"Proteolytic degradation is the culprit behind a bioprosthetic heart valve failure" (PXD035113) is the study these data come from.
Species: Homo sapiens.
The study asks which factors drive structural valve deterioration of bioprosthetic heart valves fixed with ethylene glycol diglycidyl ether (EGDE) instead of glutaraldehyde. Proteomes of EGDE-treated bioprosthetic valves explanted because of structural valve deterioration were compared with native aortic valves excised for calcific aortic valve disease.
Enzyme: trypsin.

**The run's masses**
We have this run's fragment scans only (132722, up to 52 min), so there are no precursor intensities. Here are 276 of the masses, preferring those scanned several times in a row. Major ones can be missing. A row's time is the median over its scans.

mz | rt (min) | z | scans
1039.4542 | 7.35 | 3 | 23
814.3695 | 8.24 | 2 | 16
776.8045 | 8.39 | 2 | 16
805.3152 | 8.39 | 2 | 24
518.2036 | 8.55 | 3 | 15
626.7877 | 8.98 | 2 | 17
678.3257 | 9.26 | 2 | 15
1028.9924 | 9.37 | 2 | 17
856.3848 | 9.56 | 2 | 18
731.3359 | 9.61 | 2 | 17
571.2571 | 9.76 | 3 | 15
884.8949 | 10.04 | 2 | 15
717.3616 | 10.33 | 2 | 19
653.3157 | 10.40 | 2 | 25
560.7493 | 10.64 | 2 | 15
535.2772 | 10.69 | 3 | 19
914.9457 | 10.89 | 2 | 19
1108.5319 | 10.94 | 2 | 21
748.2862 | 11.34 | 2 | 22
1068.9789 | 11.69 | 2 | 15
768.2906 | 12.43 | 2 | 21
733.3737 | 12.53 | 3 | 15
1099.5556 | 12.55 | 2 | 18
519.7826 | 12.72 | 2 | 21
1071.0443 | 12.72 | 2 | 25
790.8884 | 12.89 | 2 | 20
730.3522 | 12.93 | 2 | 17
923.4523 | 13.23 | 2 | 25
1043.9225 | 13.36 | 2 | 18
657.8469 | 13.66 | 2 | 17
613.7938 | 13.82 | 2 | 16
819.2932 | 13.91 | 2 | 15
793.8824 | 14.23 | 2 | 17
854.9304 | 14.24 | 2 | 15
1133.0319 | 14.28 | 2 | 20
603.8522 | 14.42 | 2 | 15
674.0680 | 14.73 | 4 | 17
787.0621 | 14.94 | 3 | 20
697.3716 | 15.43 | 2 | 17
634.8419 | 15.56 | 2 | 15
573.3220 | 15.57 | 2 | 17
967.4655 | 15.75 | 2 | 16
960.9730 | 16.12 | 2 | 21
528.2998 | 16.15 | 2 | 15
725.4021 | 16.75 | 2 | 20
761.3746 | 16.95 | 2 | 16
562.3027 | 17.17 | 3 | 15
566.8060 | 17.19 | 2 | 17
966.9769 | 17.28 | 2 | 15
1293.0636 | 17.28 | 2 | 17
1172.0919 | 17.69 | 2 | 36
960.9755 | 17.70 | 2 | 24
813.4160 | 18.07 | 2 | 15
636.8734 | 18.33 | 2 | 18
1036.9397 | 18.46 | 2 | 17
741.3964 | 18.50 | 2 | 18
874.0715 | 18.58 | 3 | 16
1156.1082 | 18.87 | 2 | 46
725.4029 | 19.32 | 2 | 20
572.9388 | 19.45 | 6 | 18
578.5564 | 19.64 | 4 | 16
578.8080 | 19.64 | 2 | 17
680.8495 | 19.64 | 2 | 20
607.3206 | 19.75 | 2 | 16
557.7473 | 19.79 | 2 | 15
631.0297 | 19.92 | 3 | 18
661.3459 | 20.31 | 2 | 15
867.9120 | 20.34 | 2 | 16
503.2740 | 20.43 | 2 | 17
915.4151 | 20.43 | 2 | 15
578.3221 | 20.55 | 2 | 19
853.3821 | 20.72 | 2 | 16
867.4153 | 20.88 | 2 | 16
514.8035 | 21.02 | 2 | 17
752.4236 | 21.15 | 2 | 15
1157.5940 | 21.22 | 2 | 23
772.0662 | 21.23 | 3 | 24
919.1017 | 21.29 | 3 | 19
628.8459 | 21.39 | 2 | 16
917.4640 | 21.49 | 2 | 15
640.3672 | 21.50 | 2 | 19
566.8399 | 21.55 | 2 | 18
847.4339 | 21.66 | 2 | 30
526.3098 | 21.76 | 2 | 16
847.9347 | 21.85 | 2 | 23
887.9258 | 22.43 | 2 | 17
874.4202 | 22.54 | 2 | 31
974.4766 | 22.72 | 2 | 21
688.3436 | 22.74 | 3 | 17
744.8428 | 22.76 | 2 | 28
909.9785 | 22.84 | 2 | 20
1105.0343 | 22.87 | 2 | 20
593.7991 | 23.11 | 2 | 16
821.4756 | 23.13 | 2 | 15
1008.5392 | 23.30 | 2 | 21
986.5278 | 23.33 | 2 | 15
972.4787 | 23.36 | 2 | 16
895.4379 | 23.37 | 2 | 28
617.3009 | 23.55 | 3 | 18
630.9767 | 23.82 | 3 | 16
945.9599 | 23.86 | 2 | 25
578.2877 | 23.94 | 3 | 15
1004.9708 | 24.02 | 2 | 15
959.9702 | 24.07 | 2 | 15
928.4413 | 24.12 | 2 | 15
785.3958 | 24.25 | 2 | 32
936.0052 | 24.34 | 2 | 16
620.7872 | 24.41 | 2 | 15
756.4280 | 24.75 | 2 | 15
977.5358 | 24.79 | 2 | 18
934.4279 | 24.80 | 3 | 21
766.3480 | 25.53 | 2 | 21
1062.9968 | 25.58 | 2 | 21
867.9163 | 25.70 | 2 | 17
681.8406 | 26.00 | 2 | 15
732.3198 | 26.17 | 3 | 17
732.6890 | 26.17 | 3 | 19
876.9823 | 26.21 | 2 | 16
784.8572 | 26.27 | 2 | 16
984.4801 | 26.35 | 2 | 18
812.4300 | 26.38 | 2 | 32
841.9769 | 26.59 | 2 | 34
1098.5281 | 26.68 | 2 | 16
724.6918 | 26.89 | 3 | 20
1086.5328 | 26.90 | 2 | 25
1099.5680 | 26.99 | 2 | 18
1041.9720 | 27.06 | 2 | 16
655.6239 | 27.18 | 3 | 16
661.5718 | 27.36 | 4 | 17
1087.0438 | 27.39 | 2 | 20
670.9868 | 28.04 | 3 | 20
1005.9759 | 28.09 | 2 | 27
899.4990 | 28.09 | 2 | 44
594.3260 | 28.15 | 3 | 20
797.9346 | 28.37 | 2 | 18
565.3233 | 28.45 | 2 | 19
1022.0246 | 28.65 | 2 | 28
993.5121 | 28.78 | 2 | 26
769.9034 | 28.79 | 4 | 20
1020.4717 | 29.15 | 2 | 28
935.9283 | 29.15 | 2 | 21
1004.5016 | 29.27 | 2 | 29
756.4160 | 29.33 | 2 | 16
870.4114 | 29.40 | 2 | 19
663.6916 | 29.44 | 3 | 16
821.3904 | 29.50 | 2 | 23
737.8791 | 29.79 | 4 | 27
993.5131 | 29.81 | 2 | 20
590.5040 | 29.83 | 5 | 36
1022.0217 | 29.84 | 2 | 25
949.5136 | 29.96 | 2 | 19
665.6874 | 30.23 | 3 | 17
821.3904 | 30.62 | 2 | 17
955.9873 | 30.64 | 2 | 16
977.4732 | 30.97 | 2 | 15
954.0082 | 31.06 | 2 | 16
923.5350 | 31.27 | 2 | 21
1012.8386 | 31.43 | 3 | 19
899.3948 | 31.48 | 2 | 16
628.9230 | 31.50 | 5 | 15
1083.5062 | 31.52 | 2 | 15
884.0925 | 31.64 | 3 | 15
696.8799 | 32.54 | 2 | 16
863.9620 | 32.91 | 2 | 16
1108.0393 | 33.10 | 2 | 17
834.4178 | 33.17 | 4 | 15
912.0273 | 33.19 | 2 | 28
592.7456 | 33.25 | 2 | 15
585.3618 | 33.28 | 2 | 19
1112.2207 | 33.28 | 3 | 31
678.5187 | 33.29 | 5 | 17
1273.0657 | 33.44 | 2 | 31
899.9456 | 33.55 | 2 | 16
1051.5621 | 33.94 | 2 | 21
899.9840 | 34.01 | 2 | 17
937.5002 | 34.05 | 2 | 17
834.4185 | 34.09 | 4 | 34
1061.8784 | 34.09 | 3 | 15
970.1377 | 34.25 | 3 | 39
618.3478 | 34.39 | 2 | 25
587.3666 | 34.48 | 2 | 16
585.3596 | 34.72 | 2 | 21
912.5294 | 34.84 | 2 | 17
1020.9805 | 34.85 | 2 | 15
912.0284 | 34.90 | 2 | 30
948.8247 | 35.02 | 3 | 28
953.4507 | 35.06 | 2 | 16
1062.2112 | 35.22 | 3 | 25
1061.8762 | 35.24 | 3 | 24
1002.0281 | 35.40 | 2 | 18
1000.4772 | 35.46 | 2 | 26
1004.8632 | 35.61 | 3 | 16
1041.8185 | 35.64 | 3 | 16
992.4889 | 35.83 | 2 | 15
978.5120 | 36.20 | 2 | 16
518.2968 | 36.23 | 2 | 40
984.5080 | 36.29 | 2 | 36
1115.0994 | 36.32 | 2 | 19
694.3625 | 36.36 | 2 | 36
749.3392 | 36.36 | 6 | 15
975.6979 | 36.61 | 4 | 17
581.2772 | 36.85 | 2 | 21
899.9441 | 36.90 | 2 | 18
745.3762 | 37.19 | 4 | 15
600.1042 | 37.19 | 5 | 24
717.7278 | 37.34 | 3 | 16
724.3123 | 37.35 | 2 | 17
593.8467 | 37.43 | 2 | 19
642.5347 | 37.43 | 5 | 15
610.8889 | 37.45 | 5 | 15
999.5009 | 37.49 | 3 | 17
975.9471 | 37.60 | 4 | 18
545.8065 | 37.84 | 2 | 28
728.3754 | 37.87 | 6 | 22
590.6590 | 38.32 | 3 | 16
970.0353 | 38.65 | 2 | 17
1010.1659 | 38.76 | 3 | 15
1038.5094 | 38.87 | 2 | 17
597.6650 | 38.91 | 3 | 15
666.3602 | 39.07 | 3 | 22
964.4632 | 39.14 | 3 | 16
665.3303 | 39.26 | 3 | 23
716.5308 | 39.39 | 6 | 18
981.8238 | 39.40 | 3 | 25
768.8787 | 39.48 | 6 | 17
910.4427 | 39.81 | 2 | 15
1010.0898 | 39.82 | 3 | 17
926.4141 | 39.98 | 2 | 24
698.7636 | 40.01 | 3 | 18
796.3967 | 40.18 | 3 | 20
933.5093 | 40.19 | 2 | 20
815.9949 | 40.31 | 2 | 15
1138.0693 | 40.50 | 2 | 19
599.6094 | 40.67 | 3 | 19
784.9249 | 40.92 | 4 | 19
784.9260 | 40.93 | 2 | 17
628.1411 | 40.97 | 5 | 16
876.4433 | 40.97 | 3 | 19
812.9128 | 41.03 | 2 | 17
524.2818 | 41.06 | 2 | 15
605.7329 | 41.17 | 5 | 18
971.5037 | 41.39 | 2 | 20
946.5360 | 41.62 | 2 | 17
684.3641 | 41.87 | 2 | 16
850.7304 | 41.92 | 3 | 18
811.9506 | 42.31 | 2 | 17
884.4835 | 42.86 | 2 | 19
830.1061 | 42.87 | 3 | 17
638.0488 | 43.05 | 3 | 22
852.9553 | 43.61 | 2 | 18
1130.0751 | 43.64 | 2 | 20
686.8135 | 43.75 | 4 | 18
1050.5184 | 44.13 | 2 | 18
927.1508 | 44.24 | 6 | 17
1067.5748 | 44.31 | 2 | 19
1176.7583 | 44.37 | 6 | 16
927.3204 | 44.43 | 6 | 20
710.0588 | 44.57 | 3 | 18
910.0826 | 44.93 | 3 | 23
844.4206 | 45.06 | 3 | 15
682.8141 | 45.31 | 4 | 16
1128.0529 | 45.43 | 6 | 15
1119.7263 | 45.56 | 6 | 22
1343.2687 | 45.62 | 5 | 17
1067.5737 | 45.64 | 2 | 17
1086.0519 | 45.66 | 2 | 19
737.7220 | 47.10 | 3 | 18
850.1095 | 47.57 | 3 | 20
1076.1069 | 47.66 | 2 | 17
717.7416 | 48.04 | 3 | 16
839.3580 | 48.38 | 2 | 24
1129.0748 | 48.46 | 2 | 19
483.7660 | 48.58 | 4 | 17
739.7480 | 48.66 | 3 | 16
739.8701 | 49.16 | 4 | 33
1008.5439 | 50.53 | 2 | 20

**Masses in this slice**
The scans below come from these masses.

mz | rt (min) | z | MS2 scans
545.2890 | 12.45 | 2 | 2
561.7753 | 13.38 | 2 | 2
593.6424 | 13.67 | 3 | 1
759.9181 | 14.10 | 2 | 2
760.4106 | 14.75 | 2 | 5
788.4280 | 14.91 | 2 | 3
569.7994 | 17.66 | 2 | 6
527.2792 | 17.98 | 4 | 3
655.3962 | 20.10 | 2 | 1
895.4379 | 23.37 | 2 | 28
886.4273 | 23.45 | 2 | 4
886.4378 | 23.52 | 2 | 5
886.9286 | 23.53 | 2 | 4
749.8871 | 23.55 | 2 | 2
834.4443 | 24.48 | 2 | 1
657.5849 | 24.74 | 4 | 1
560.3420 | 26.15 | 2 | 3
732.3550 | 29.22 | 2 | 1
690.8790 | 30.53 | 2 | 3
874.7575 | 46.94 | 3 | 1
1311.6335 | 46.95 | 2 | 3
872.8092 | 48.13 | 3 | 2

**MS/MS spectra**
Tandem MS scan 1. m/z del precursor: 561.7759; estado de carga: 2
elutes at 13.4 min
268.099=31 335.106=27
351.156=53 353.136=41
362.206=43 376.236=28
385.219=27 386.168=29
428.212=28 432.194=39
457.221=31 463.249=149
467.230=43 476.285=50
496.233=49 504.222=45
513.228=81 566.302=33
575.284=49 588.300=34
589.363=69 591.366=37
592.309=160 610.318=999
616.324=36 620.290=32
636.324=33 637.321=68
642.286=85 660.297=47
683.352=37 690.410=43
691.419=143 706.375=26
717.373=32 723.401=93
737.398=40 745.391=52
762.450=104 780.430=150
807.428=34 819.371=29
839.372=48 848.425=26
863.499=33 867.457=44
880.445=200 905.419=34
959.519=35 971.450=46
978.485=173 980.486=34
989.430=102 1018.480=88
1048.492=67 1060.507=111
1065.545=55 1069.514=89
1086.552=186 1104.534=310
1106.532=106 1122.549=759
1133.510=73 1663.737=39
Candidate: GSE(-18.01)SGIFTNTK
Probability: 65%
Could also be: GS(-18.01)ESGIFTNTK (25%)
Too few site-determining ions to place the modification firmly.
Assigned peaks (first sequence):
362.206: y3
463.249: y4
513.228: b6
592.309: y5-H2O
610.318: y5
642.286: b7-H2O
660.297: b7
706.375: y6-NH3
723.401: y6
780.430: y7
867.457: y8
978.485: y9
1048.492: y10-NH3

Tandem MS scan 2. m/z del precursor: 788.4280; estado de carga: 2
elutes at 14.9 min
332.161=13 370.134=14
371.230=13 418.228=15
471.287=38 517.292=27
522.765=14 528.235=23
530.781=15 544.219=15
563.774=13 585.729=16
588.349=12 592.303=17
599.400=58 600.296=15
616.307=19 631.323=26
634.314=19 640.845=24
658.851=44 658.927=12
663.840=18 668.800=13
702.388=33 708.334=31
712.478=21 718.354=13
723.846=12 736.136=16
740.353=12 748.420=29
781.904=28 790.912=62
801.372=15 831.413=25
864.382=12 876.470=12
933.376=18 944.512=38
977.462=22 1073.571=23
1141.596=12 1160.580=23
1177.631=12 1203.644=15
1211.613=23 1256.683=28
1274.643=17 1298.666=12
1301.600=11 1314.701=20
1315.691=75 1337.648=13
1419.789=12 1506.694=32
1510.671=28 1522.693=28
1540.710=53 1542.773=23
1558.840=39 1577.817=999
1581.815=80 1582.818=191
Candidate: (+57.02)-VYSLNDDLKPAKR
Probability: 30%
Assigned peaks:
599.400: y5
616.307: b5-H2O
634.314: b5
712.478: y6
864.382: b7
977.462: b8
1256.683: y11

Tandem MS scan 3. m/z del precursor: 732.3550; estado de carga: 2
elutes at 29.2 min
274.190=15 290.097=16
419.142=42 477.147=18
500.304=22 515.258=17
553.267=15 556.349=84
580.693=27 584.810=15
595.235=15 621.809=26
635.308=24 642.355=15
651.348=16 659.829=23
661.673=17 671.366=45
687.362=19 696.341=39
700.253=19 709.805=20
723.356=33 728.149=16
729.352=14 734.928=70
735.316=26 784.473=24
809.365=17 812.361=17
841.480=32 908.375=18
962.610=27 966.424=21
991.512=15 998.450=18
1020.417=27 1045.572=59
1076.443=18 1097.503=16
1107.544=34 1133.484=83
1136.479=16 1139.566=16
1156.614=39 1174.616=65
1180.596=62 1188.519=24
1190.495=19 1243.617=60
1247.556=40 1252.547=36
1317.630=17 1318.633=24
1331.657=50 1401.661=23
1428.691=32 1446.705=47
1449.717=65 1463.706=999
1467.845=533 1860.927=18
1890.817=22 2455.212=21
Candidate: unknown

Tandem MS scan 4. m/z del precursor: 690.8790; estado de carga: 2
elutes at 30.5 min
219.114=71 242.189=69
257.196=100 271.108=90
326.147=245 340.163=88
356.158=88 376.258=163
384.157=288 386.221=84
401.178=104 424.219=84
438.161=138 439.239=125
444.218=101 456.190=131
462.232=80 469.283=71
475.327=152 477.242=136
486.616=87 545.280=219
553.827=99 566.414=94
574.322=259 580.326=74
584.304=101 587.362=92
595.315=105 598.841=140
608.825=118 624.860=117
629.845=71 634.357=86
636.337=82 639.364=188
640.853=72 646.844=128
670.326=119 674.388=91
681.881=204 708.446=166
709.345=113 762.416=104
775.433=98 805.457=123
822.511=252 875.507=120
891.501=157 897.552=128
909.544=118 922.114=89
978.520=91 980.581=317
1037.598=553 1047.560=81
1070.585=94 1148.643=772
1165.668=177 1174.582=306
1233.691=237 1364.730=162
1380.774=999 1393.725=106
Candidate: NTQGASLFSVTKK
Probability: 99%
Assigned peaks:
257.196: y2-H2O
326.147: b3-H2O
376.258: y3
384.157: b4-NH3
401.178: b4
475.327: y4
574.322: y11-H2O^2
608.825: b12-H2O^2
624.860: y12-H2O^2
681.881: prec-H2O^2
822.511: y7
909.544: y8
980.581: y9
1037.598: y10
1148.643: y11-NH3
1165.668: y11

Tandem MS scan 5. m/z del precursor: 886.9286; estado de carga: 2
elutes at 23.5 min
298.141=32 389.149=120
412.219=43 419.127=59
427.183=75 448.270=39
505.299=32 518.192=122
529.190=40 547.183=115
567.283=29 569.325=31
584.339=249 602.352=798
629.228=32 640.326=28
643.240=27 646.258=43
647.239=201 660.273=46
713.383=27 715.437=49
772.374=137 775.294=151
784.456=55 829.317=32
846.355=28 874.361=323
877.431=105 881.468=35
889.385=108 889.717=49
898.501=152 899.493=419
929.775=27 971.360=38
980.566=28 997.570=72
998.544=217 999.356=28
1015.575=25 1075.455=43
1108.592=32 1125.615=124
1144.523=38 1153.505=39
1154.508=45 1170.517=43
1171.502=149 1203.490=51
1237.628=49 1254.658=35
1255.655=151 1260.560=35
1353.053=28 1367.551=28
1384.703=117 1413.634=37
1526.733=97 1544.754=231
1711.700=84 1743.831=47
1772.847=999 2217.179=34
Candidate: DIC(+57.02)EEQVN(-17.03)SLPGSITK
Probability: 40%
Assigned peaks:
298.141: internal N(-17.03)SL
389.149: b3
419.127: internal C(+57.02)EE
448.270: y4
505.299: y5
518.192: b4
547.183: internal C(+57.02)EEQ
584.339: y6-H2O
602.352: y6
629.228: b5-H2O
647.239: b5
715.437: y7
775.294: b6
784.456: y8-H2O
874.361: b7
881.468: y9-H2O
899.493: y9
998.544: y10
1108.592: y11-H2O
1153.505: b10-H2O
1154.508: b10-H2O M+1
1171.502: b10
1237.628: y12-H2O
1255.655: y12
1384.703: y13
1526.733: y14-H2O
1544.754: y14
1772.847: prec

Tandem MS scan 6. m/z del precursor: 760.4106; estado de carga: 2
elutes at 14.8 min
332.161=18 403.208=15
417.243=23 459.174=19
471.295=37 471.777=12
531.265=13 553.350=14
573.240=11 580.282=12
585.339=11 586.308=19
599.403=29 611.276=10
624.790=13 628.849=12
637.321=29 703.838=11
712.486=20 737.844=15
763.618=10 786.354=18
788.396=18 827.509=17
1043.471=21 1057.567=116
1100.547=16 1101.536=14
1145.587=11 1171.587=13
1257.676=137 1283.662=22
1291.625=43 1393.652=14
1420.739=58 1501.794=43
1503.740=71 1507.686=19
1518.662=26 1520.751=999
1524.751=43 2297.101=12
Candidate: VYSLN(+0.98)DDLKPAKR
Probability: 98%
Assigned peaks:
332.161: b3-H2O
459.174: internal LN(+0.98)DD
471.295: y4
471.777: y8^2
599.403: y5
712.486: y6
827.509: y7
1057.567: y9
1257.676: y11
1420.739: y12

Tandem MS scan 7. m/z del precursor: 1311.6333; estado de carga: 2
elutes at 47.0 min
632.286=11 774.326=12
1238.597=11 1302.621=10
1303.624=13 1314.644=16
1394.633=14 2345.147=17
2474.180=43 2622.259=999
Candidate: STQDTVIALDALSAYWIASHTTEE
Probability: 60%
Assigned peaks:
632.286: b6
774.326: y7
1302.621: prec-H2O^2
1394.633: y12
2622.259: prec

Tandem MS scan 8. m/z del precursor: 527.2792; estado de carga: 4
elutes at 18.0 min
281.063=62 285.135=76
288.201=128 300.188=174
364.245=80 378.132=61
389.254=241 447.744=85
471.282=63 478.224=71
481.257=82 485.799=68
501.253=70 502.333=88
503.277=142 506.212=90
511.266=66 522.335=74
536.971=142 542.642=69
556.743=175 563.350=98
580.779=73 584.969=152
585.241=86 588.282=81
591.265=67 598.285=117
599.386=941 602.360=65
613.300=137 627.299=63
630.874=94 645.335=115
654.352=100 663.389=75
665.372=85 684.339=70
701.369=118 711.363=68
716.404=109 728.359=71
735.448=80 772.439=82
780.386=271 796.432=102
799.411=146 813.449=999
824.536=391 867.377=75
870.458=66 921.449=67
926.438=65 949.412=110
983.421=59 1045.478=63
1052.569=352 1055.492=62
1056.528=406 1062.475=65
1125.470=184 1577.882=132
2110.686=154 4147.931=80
Candidate: (+57.02)-YTC(+57.02)HVQHEGLPKPLTLR
Probability: 45%
Could also be: YTC(+57.02)H(+57.02)VQHEGLPKPLTLR (25%)
Too few site-determining ions to place the modification firmly.
Assigned peaks (first sequence):
288.201: y2
364.245: y6^2
389.254: y3
502.333: y4
556.743: b8^2
585.241: b9^2
599.386: y5
630.874: y11^2
824.536: y7
983.421: b7

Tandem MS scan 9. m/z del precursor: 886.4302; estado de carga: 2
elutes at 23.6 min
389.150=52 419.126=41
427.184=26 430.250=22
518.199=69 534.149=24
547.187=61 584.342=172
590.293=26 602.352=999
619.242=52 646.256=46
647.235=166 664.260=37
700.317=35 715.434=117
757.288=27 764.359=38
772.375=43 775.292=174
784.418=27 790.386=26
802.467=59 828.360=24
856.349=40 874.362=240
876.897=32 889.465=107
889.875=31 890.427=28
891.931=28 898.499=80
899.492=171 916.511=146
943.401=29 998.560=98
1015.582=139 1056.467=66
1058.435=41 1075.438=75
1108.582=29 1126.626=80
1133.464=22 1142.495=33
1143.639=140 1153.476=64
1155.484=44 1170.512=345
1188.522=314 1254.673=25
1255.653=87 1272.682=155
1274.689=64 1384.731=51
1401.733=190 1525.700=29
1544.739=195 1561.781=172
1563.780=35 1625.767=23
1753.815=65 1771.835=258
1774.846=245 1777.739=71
Candidate: DIC(+57.02)E(-18.01)EQVNSLPGSITK
Probability: 75%
Could also be: DIC(+57.02)EE(-18.01)QVNSLPGSITK (10%)
Too few site-determining ions to place the modification firmly.
Assigned peaks (first sequence):
389.150: b3
584.342: y6-H2O
602.352: y6
715.434: y7
757.288: b6
772.375: y14^2
802.467: y8
828.360: a7
856.349: b7
898.499: y9-H2O
899.492: y9-NH3
916.511: y9
998.560: y10-NH3
1015.582: y10
1143.639: y11
1153.476: b10-NH3
1170.512: b10
1254.673: y12-H2O
1255.653: y12-NH3
1272.682: y12
1625.767: b15

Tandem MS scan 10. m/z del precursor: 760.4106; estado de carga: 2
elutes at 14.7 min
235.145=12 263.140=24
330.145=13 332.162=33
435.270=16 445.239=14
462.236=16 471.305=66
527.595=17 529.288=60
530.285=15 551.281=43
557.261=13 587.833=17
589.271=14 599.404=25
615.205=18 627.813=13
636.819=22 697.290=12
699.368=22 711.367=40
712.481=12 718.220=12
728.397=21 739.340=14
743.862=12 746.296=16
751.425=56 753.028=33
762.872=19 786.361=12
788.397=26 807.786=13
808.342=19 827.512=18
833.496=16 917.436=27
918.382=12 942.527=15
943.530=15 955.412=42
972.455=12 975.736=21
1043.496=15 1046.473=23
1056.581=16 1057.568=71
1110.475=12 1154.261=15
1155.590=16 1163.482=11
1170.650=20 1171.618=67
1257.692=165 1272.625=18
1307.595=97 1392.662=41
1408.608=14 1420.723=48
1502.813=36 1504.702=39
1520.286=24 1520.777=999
The same precursor as scan 6 and at about the same time. The peaks in common include that scan's y4, y5, y6, y7, y9, y11 and y12.
Candidate: VYSLN(+0.98)DDLKPAKR
Probability: 90%
Assigned peaks:
235.145: a2
263.140: b2
332.162: b3-H2O
445.239: b4-H2O
471.305: y4
529.288: y9^2
599.404: y5
712.481: y6
808.342: b7
827.512: y7
942.527: y8
943.530: y8 M+1
1057.568: y9
1170.650: y10
1257.692: y11
1420.723: y12

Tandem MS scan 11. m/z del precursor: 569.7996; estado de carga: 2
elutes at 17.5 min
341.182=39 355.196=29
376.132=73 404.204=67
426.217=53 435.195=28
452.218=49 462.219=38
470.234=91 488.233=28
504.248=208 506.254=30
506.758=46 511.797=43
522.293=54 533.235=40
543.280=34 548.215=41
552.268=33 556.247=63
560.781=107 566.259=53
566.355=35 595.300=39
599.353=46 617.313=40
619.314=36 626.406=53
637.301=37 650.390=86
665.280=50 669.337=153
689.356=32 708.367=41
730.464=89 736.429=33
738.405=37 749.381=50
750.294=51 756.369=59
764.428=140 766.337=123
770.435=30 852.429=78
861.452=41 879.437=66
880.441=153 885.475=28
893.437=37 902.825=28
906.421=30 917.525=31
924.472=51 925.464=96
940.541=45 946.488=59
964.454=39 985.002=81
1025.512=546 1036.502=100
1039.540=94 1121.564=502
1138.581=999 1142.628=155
Candidate: LTC(+57.02)NKFDLK
Probability: 98%
Assigned peaks:
376.132: internal TC(+57.02)N
488.233: b8-NH3^2
504.248: y8-H2O^2
522.293: y4
617.313: b5
650.390: y5
764.428: y6
924.472: y7
1025.512: y8

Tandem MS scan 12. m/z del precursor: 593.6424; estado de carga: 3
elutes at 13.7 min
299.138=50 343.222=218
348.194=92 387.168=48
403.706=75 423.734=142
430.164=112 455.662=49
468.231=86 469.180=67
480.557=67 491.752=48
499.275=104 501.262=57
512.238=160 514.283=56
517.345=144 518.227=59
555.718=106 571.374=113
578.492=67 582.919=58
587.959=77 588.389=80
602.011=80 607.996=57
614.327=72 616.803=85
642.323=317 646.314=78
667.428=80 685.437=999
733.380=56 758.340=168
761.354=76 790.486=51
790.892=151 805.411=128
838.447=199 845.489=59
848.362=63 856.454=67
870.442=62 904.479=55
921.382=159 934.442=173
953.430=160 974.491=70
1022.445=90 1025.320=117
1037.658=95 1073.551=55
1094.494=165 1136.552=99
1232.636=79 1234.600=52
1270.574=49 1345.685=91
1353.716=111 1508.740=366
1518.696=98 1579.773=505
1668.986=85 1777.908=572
Candidate: AKAYLEEEC(+57.02)PATLRK
Probability: 99%
Assigned peaks:
343.222: y6^2
348.194: internal AYL
517.345: y4
587.959: prec-NH3^3
588.389: y5
616.803: y10^2
667.428: y6-H2O
685.437: y6
805.411: b7
934.442: b8
974.491: y8
1094.494: b9
1345.685: y11
1508.740: y12
1579.773: y13

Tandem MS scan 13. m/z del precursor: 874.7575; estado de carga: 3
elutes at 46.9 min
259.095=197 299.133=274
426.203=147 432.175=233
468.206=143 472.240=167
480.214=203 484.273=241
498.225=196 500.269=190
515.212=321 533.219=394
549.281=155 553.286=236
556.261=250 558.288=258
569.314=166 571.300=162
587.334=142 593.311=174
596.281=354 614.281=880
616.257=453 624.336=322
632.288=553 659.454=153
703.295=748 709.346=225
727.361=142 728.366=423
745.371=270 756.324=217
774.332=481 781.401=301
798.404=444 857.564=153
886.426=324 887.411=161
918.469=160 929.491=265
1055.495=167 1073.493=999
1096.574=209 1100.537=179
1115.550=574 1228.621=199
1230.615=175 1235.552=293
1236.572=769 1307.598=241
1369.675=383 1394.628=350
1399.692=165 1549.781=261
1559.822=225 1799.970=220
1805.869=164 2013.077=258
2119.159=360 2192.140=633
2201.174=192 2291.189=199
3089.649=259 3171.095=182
Candidate: STQDTVIALDALSAYWIASHTTEE
Probability: 99%
Assigned peaks:
259.095: y2-H2O
299.133: b3-H2O
432.175: b4
515.212: b5-H2O
533.219: b5
614.281: b6-H2O
616.257: y5
632.288: b6
703.295: y6
727.361: b7-H2O
745.371: b7
756.324: y7-H2O
774.332: y7
798.404: b8-H2O
887.411: y8
929.491: b9
1055.495: y9-H2O
1073.493: y9
1115.550: b11
1228.621: b12
1236.572: y10
1307.598: y11
1369.675: b14-NH3
1394.628: y12
1549.781: b15

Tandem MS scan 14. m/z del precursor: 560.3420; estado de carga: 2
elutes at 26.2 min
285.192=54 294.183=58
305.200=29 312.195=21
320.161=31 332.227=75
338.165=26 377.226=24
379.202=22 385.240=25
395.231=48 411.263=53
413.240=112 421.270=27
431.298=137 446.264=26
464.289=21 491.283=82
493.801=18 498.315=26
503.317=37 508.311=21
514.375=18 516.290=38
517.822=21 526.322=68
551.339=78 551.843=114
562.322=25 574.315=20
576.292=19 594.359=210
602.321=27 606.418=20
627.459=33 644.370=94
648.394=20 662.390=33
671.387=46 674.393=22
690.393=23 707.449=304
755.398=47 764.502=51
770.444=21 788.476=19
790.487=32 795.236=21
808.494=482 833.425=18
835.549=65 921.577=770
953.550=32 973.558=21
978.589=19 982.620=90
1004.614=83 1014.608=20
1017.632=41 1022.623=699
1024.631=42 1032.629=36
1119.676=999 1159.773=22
Candidate: PTLTLYVGKK
Probability: 99%
Assigned peaks:
285.192: internal VGK
294.183: b3-H2O
312.195: b3
320.161: internal YVG
332.227: y3
395.231: b4-H2O
413.240: b4
431.298: y4
491.283: internal LTLY
508.311: b5-H2O
526.322: b5
551.339: prec-H2O^2
594.359: y5
671.387: b6-H2O
707.449: y6
770.444: b7-H2O
790.487: y7-H2O
808.494: y7
921.577: y8
973.558: b9
1004.614: y9-H2O
1022.623: y9
1119.676: prec

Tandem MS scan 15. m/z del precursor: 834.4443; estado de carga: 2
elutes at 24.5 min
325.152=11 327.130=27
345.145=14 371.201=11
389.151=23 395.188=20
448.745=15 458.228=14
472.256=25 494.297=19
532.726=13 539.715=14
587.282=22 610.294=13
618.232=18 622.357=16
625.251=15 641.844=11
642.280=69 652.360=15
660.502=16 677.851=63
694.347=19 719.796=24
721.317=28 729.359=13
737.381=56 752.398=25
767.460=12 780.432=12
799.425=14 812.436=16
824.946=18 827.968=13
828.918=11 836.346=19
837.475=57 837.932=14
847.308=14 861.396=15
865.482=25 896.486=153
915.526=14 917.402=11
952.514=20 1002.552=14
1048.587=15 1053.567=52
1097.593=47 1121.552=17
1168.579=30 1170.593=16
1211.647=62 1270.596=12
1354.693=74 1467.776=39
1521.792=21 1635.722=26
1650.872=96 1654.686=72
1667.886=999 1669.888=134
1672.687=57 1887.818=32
Candidate: VTISVDTSKN(+0.98)QFSLK
Probability: 95%
Assigned peaks:
494.297: y4
622.357: y5
677.851: y12^2
737.381: y6
752.398: b14-H2O^2
865.482: y7
952.514: y8
1053.567: y9
1168.579: y10
1354.693: y12
1467.776: y13
1521.792: b14
1667.886: prec

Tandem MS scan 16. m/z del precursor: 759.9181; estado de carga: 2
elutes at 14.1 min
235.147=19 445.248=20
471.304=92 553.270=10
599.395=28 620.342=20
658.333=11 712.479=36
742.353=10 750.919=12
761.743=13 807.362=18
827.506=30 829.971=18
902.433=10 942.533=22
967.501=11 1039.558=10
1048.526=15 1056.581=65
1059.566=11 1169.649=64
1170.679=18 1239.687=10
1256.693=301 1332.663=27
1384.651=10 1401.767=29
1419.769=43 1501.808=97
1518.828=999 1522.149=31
Relative to scan 6, the neutral mass is about 0.99 Da lighter. The peaks in common include scan 6's y4, y5, y6 and y7. Moved by the same mass: scan 6's y9 to 1056.581, y11 to 1256.693, y12 to 1419.769.
Candidate: VYSLNDDLKPAKR
Probability: 99%
Assigned peaks:
235.147: a2
445.248: b4-H2O
471.304: y4
599.395: y5
620.342: y11-NH3^2
712.479: y6
750.919: prec-H2O^2
827.506: y7
902.433: b8-H2O
942.533: y8
1039.558: y9-NH3
1048.526: b9
1056.581: y9
1169.649: y10
1256.693: y11
1419.769: y12
1518.828: prec

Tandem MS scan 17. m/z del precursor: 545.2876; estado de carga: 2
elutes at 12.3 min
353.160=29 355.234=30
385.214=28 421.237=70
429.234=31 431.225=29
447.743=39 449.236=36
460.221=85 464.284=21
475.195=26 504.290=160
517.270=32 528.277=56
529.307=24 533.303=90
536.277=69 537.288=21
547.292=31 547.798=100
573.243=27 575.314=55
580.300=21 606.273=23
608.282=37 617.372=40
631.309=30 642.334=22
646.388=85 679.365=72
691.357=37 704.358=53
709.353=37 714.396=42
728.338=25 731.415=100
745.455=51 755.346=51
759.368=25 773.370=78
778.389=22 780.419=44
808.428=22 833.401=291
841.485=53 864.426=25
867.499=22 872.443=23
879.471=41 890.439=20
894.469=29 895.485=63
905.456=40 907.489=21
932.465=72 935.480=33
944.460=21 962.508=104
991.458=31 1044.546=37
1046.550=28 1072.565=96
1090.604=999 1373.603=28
Candidate: (+57.02)-HGTVSSFVAK
Probability: 25%
Could also be: H(+57.02)GTVSSFVAK (15%)
Too few site-determining ions to place the modification firmly.
Assigned peaks (first sequence):
353.160: b3
464.284: y4
533.303: y5-H2O
536.277: prec-H2O^2
608.282: b6-H2O
755.346: b7-H2O
773.370: b7
872.443: b8
895.485: y9

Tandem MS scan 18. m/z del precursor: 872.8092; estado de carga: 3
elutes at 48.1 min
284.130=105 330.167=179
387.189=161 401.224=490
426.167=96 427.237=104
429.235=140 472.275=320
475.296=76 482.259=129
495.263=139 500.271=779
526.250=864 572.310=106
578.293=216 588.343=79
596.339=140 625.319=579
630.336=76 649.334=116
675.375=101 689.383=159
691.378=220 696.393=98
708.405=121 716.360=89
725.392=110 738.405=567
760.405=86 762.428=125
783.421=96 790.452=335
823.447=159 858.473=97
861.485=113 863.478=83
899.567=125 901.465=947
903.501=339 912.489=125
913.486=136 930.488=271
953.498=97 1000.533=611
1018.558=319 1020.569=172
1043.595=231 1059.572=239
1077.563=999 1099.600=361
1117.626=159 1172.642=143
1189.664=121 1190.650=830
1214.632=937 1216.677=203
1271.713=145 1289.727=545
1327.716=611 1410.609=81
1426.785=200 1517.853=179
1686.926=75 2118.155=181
Candidate: LTDVAPVSFFLVLDVVYLVYESK
Probability: 99%
Assigned peaks:
330.167: b3
387.189: internal TDVA
429.235: b4
472.275: a5
482.259: b5-H2O
495.263: internal SFFL
500.271: b5
526.250: y4
625.319: y5
691.378: internal PVSFFL
696.393: b7
738.405: y6
783.421: b8
901.465: y7
912.489: b9-H2O
913.486: b9-H2O M+1
930.488: b9
1000.533: y8
1077.563: b10
1099.600: y9
1172.642: b11-H2O
1190.650: b11
1214.632: y10
1271.713: b12-H2O
1289.727: b12
1327.716: y11
1426.785: y12
1686.926: y14

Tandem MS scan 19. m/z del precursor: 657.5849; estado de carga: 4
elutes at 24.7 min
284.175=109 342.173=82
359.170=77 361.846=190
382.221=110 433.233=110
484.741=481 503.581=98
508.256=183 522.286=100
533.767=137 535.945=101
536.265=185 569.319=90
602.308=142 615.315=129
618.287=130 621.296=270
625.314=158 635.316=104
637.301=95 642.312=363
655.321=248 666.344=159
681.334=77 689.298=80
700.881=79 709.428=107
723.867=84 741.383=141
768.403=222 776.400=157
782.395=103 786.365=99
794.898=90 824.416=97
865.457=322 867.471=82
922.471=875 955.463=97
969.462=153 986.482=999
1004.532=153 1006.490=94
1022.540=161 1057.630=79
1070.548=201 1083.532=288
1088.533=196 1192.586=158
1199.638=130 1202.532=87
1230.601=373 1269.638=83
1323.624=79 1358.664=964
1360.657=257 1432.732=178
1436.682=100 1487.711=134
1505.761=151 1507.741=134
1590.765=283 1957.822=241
Candidate: YRGQHVTGSPFQFTVGPLGEGGAHK
Probability: 99%
Assigned peaks:
284.175: y2
361.846: b10^3
433.233: y9^2
484.741: b9-H2O^2
533.767: b10-NH3^2
536.265: b14^3
637.301: y7-H2O
642.312: b5
655.321: y7
741.383: b6
768.403: y8
794.898: b14-H2O^2
824.416: b7-H2O
865.457: y9
922.471: y10
969.462: b9-NH3
986.482: b9
1004.532: y11-NH3
1083.532: b10
1230.601: b11
1269.638: y13
1358.664: b12
1487.711: b13-H2O

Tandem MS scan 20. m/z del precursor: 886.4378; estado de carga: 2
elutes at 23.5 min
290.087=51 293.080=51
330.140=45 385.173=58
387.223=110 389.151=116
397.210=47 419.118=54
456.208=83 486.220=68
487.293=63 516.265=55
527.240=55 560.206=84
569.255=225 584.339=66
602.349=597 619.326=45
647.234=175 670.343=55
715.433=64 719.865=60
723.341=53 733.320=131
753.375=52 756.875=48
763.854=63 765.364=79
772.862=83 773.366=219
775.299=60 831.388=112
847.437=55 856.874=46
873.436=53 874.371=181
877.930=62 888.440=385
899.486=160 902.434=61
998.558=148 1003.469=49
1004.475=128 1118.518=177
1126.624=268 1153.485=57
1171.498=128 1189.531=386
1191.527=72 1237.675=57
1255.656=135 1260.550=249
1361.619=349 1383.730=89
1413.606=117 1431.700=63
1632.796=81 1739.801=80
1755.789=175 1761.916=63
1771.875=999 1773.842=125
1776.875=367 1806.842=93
Candidate: none found

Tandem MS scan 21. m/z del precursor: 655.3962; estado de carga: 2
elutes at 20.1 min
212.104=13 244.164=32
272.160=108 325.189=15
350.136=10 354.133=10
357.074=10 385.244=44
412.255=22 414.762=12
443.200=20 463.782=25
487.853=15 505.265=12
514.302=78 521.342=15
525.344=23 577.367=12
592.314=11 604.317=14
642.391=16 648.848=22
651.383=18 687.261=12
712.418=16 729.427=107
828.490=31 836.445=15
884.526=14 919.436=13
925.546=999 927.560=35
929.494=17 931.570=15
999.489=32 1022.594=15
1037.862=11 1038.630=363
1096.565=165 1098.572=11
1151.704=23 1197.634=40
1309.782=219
Candidate: (+57.02)-TLLPVSKPEIR
Probability: 60%
Assigned peaks:
244.164: a2
272.160: b2
385.244: b3
412.255: internal PVSK
514.302: y4
642.391: y5
729.427: y6
828.490: y7
925.546: y8
1022.594: b9
1038.630: y9
1151.704: y10
1309.782: prec

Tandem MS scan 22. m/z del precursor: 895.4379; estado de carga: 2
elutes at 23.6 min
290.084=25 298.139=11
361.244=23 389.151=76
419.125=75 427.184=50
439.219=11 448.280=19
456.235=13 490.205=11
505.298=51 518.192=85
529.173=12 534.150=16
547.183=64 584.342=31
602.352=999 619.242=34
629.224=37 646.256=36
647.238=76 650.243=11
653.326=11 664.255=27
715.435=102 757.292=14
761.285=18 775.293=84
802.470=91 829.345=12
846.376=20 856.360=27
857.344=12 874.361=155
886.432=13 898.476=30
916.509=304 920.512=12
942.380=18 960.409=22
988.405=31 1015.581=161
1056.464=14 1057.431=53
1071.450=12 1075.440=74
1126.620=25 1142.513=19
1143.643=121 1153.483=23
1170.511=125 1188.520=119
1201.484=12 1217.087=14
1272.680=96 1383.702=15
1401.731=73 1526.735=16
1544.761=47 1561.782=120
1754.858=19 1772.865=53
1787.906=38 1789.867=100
Candidate: DIC(+57.02)EEQVNSLPGSITK
Probability: 99%
Assigned peaks:
361.244: y3
389.151: b3
419.125: internal C(+57.02)EE
448.280: y4
505.298: y5
518.192: b4
547.183: internal C(+57.02)EEQ
584.342: y6-H2O
602.352: y6
619.242: a5
629.224: b5-H2O
647.238: b5
715.435: y7
757.292: b6-H2O
775.293: b6
802.470: y8
856.360: b7-H2O
857.344: b7-NH3
874.361: b7
886.432: prec-H2O^2
916.509: y9
960.409: a8
988.405: b8
1015.581: y10
1057.431: b9-H2O
1075.440: b9
1126.620: y11-NH3
1143.643: y11
1170.511: b10-H2O
1188.520: b10
1272.680: y12
1383.702: y13-H2O
1401.731: y13
1789.867: prec

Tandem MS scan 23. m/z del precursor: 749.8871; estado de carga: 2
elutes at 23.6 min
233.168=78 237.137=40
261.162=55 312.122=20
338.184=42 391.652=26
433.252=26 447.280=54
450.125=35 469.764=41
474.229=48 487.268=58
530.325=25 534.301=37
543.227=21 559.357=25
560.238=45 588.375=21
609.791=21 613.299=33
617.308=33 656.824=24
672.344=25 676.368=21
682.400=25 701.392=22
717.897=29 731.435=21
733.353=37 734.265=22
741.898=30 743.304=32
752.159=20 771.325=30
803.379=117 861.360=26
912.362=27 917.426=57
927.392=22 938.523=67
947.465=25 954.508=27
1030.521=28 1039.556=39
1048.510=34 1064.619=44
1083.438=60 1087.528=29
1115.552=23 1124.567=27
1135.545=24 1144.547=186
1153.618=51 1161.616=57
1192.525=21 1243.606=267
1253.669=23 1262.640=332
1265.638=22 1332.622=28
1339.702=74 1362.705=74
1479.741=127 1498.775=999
Candidate: HVTLTTLMDTGPGR
Probability: 90%
Assigned peaks:
237.137: b2
338.184: b3
433.252: b4-H2O
474.229: y9^2
487.268: y5
534.301: b5-H2O
672.344: y13-H2O^2
947.465: y9
1048.510: y10
1144.547: y11-NH3
1161.616: y11
1262.640: y12
1498.775: prec

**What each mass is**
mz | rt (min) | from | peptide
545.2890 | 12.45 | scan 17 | (+57.02)-HGTVSSFVAK (only a guess)
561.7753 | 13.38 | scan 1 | GSE(-18.01)SGIFTNTK (site uncertain)
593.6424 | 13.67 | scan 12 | AKAYLEEEC(+57.02)PATLRK
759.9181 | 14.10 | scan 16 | VYSLNDDLKPAKR
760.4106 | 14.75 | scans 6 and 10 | VYSLN(+0.98)DDLKPAKR
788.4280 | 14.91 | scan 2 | (+57.02)-VYSLNDDLKPAKR (only a guess)
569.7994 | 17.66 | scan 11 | LTC(+57.02)NKFDLK
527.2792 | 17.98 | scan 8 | (+57.02)-YTC(+57.02)HVQHEGLPKPLTLR (only a guess)
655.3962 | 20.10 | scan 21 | (+57.02)-TLLPVSKPEIR (uncertain)
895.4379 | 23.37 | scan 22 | DIC(+57.02)EEQVNSLPGSITK
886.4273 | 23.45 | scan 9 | DIC(+57.02)E(-18.01)EQVNSLPGSITK (site uncertain)
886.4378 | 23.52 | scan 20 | not assigned
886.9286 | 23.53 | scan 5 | DIC(+57.02)EEQVN(-17.03)SLPGSITK (only a guess)
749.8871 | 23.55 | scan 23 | HVTLTTLMDTGPGR
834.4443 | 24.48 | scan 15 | VTISVDTSKN(+0.98)QFSLK
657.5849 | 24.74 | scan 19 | YRGQHVTGSPFQFTVGPLGEGGAHK
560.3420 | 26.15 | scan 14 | PTLTLYVGKK
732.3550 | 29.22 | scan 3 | not assigned
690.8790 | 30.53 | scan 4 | NTQGASLFSVTKK
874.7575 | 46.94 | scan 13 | STQDTVIALDALSAYWIASHTTEE
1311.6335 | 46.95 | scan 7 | STQDTVIALDALSAYWIASHTTEE (uncertain)
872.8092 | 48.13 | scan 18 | LTDVAPVSFFLVLDVVYLVYESK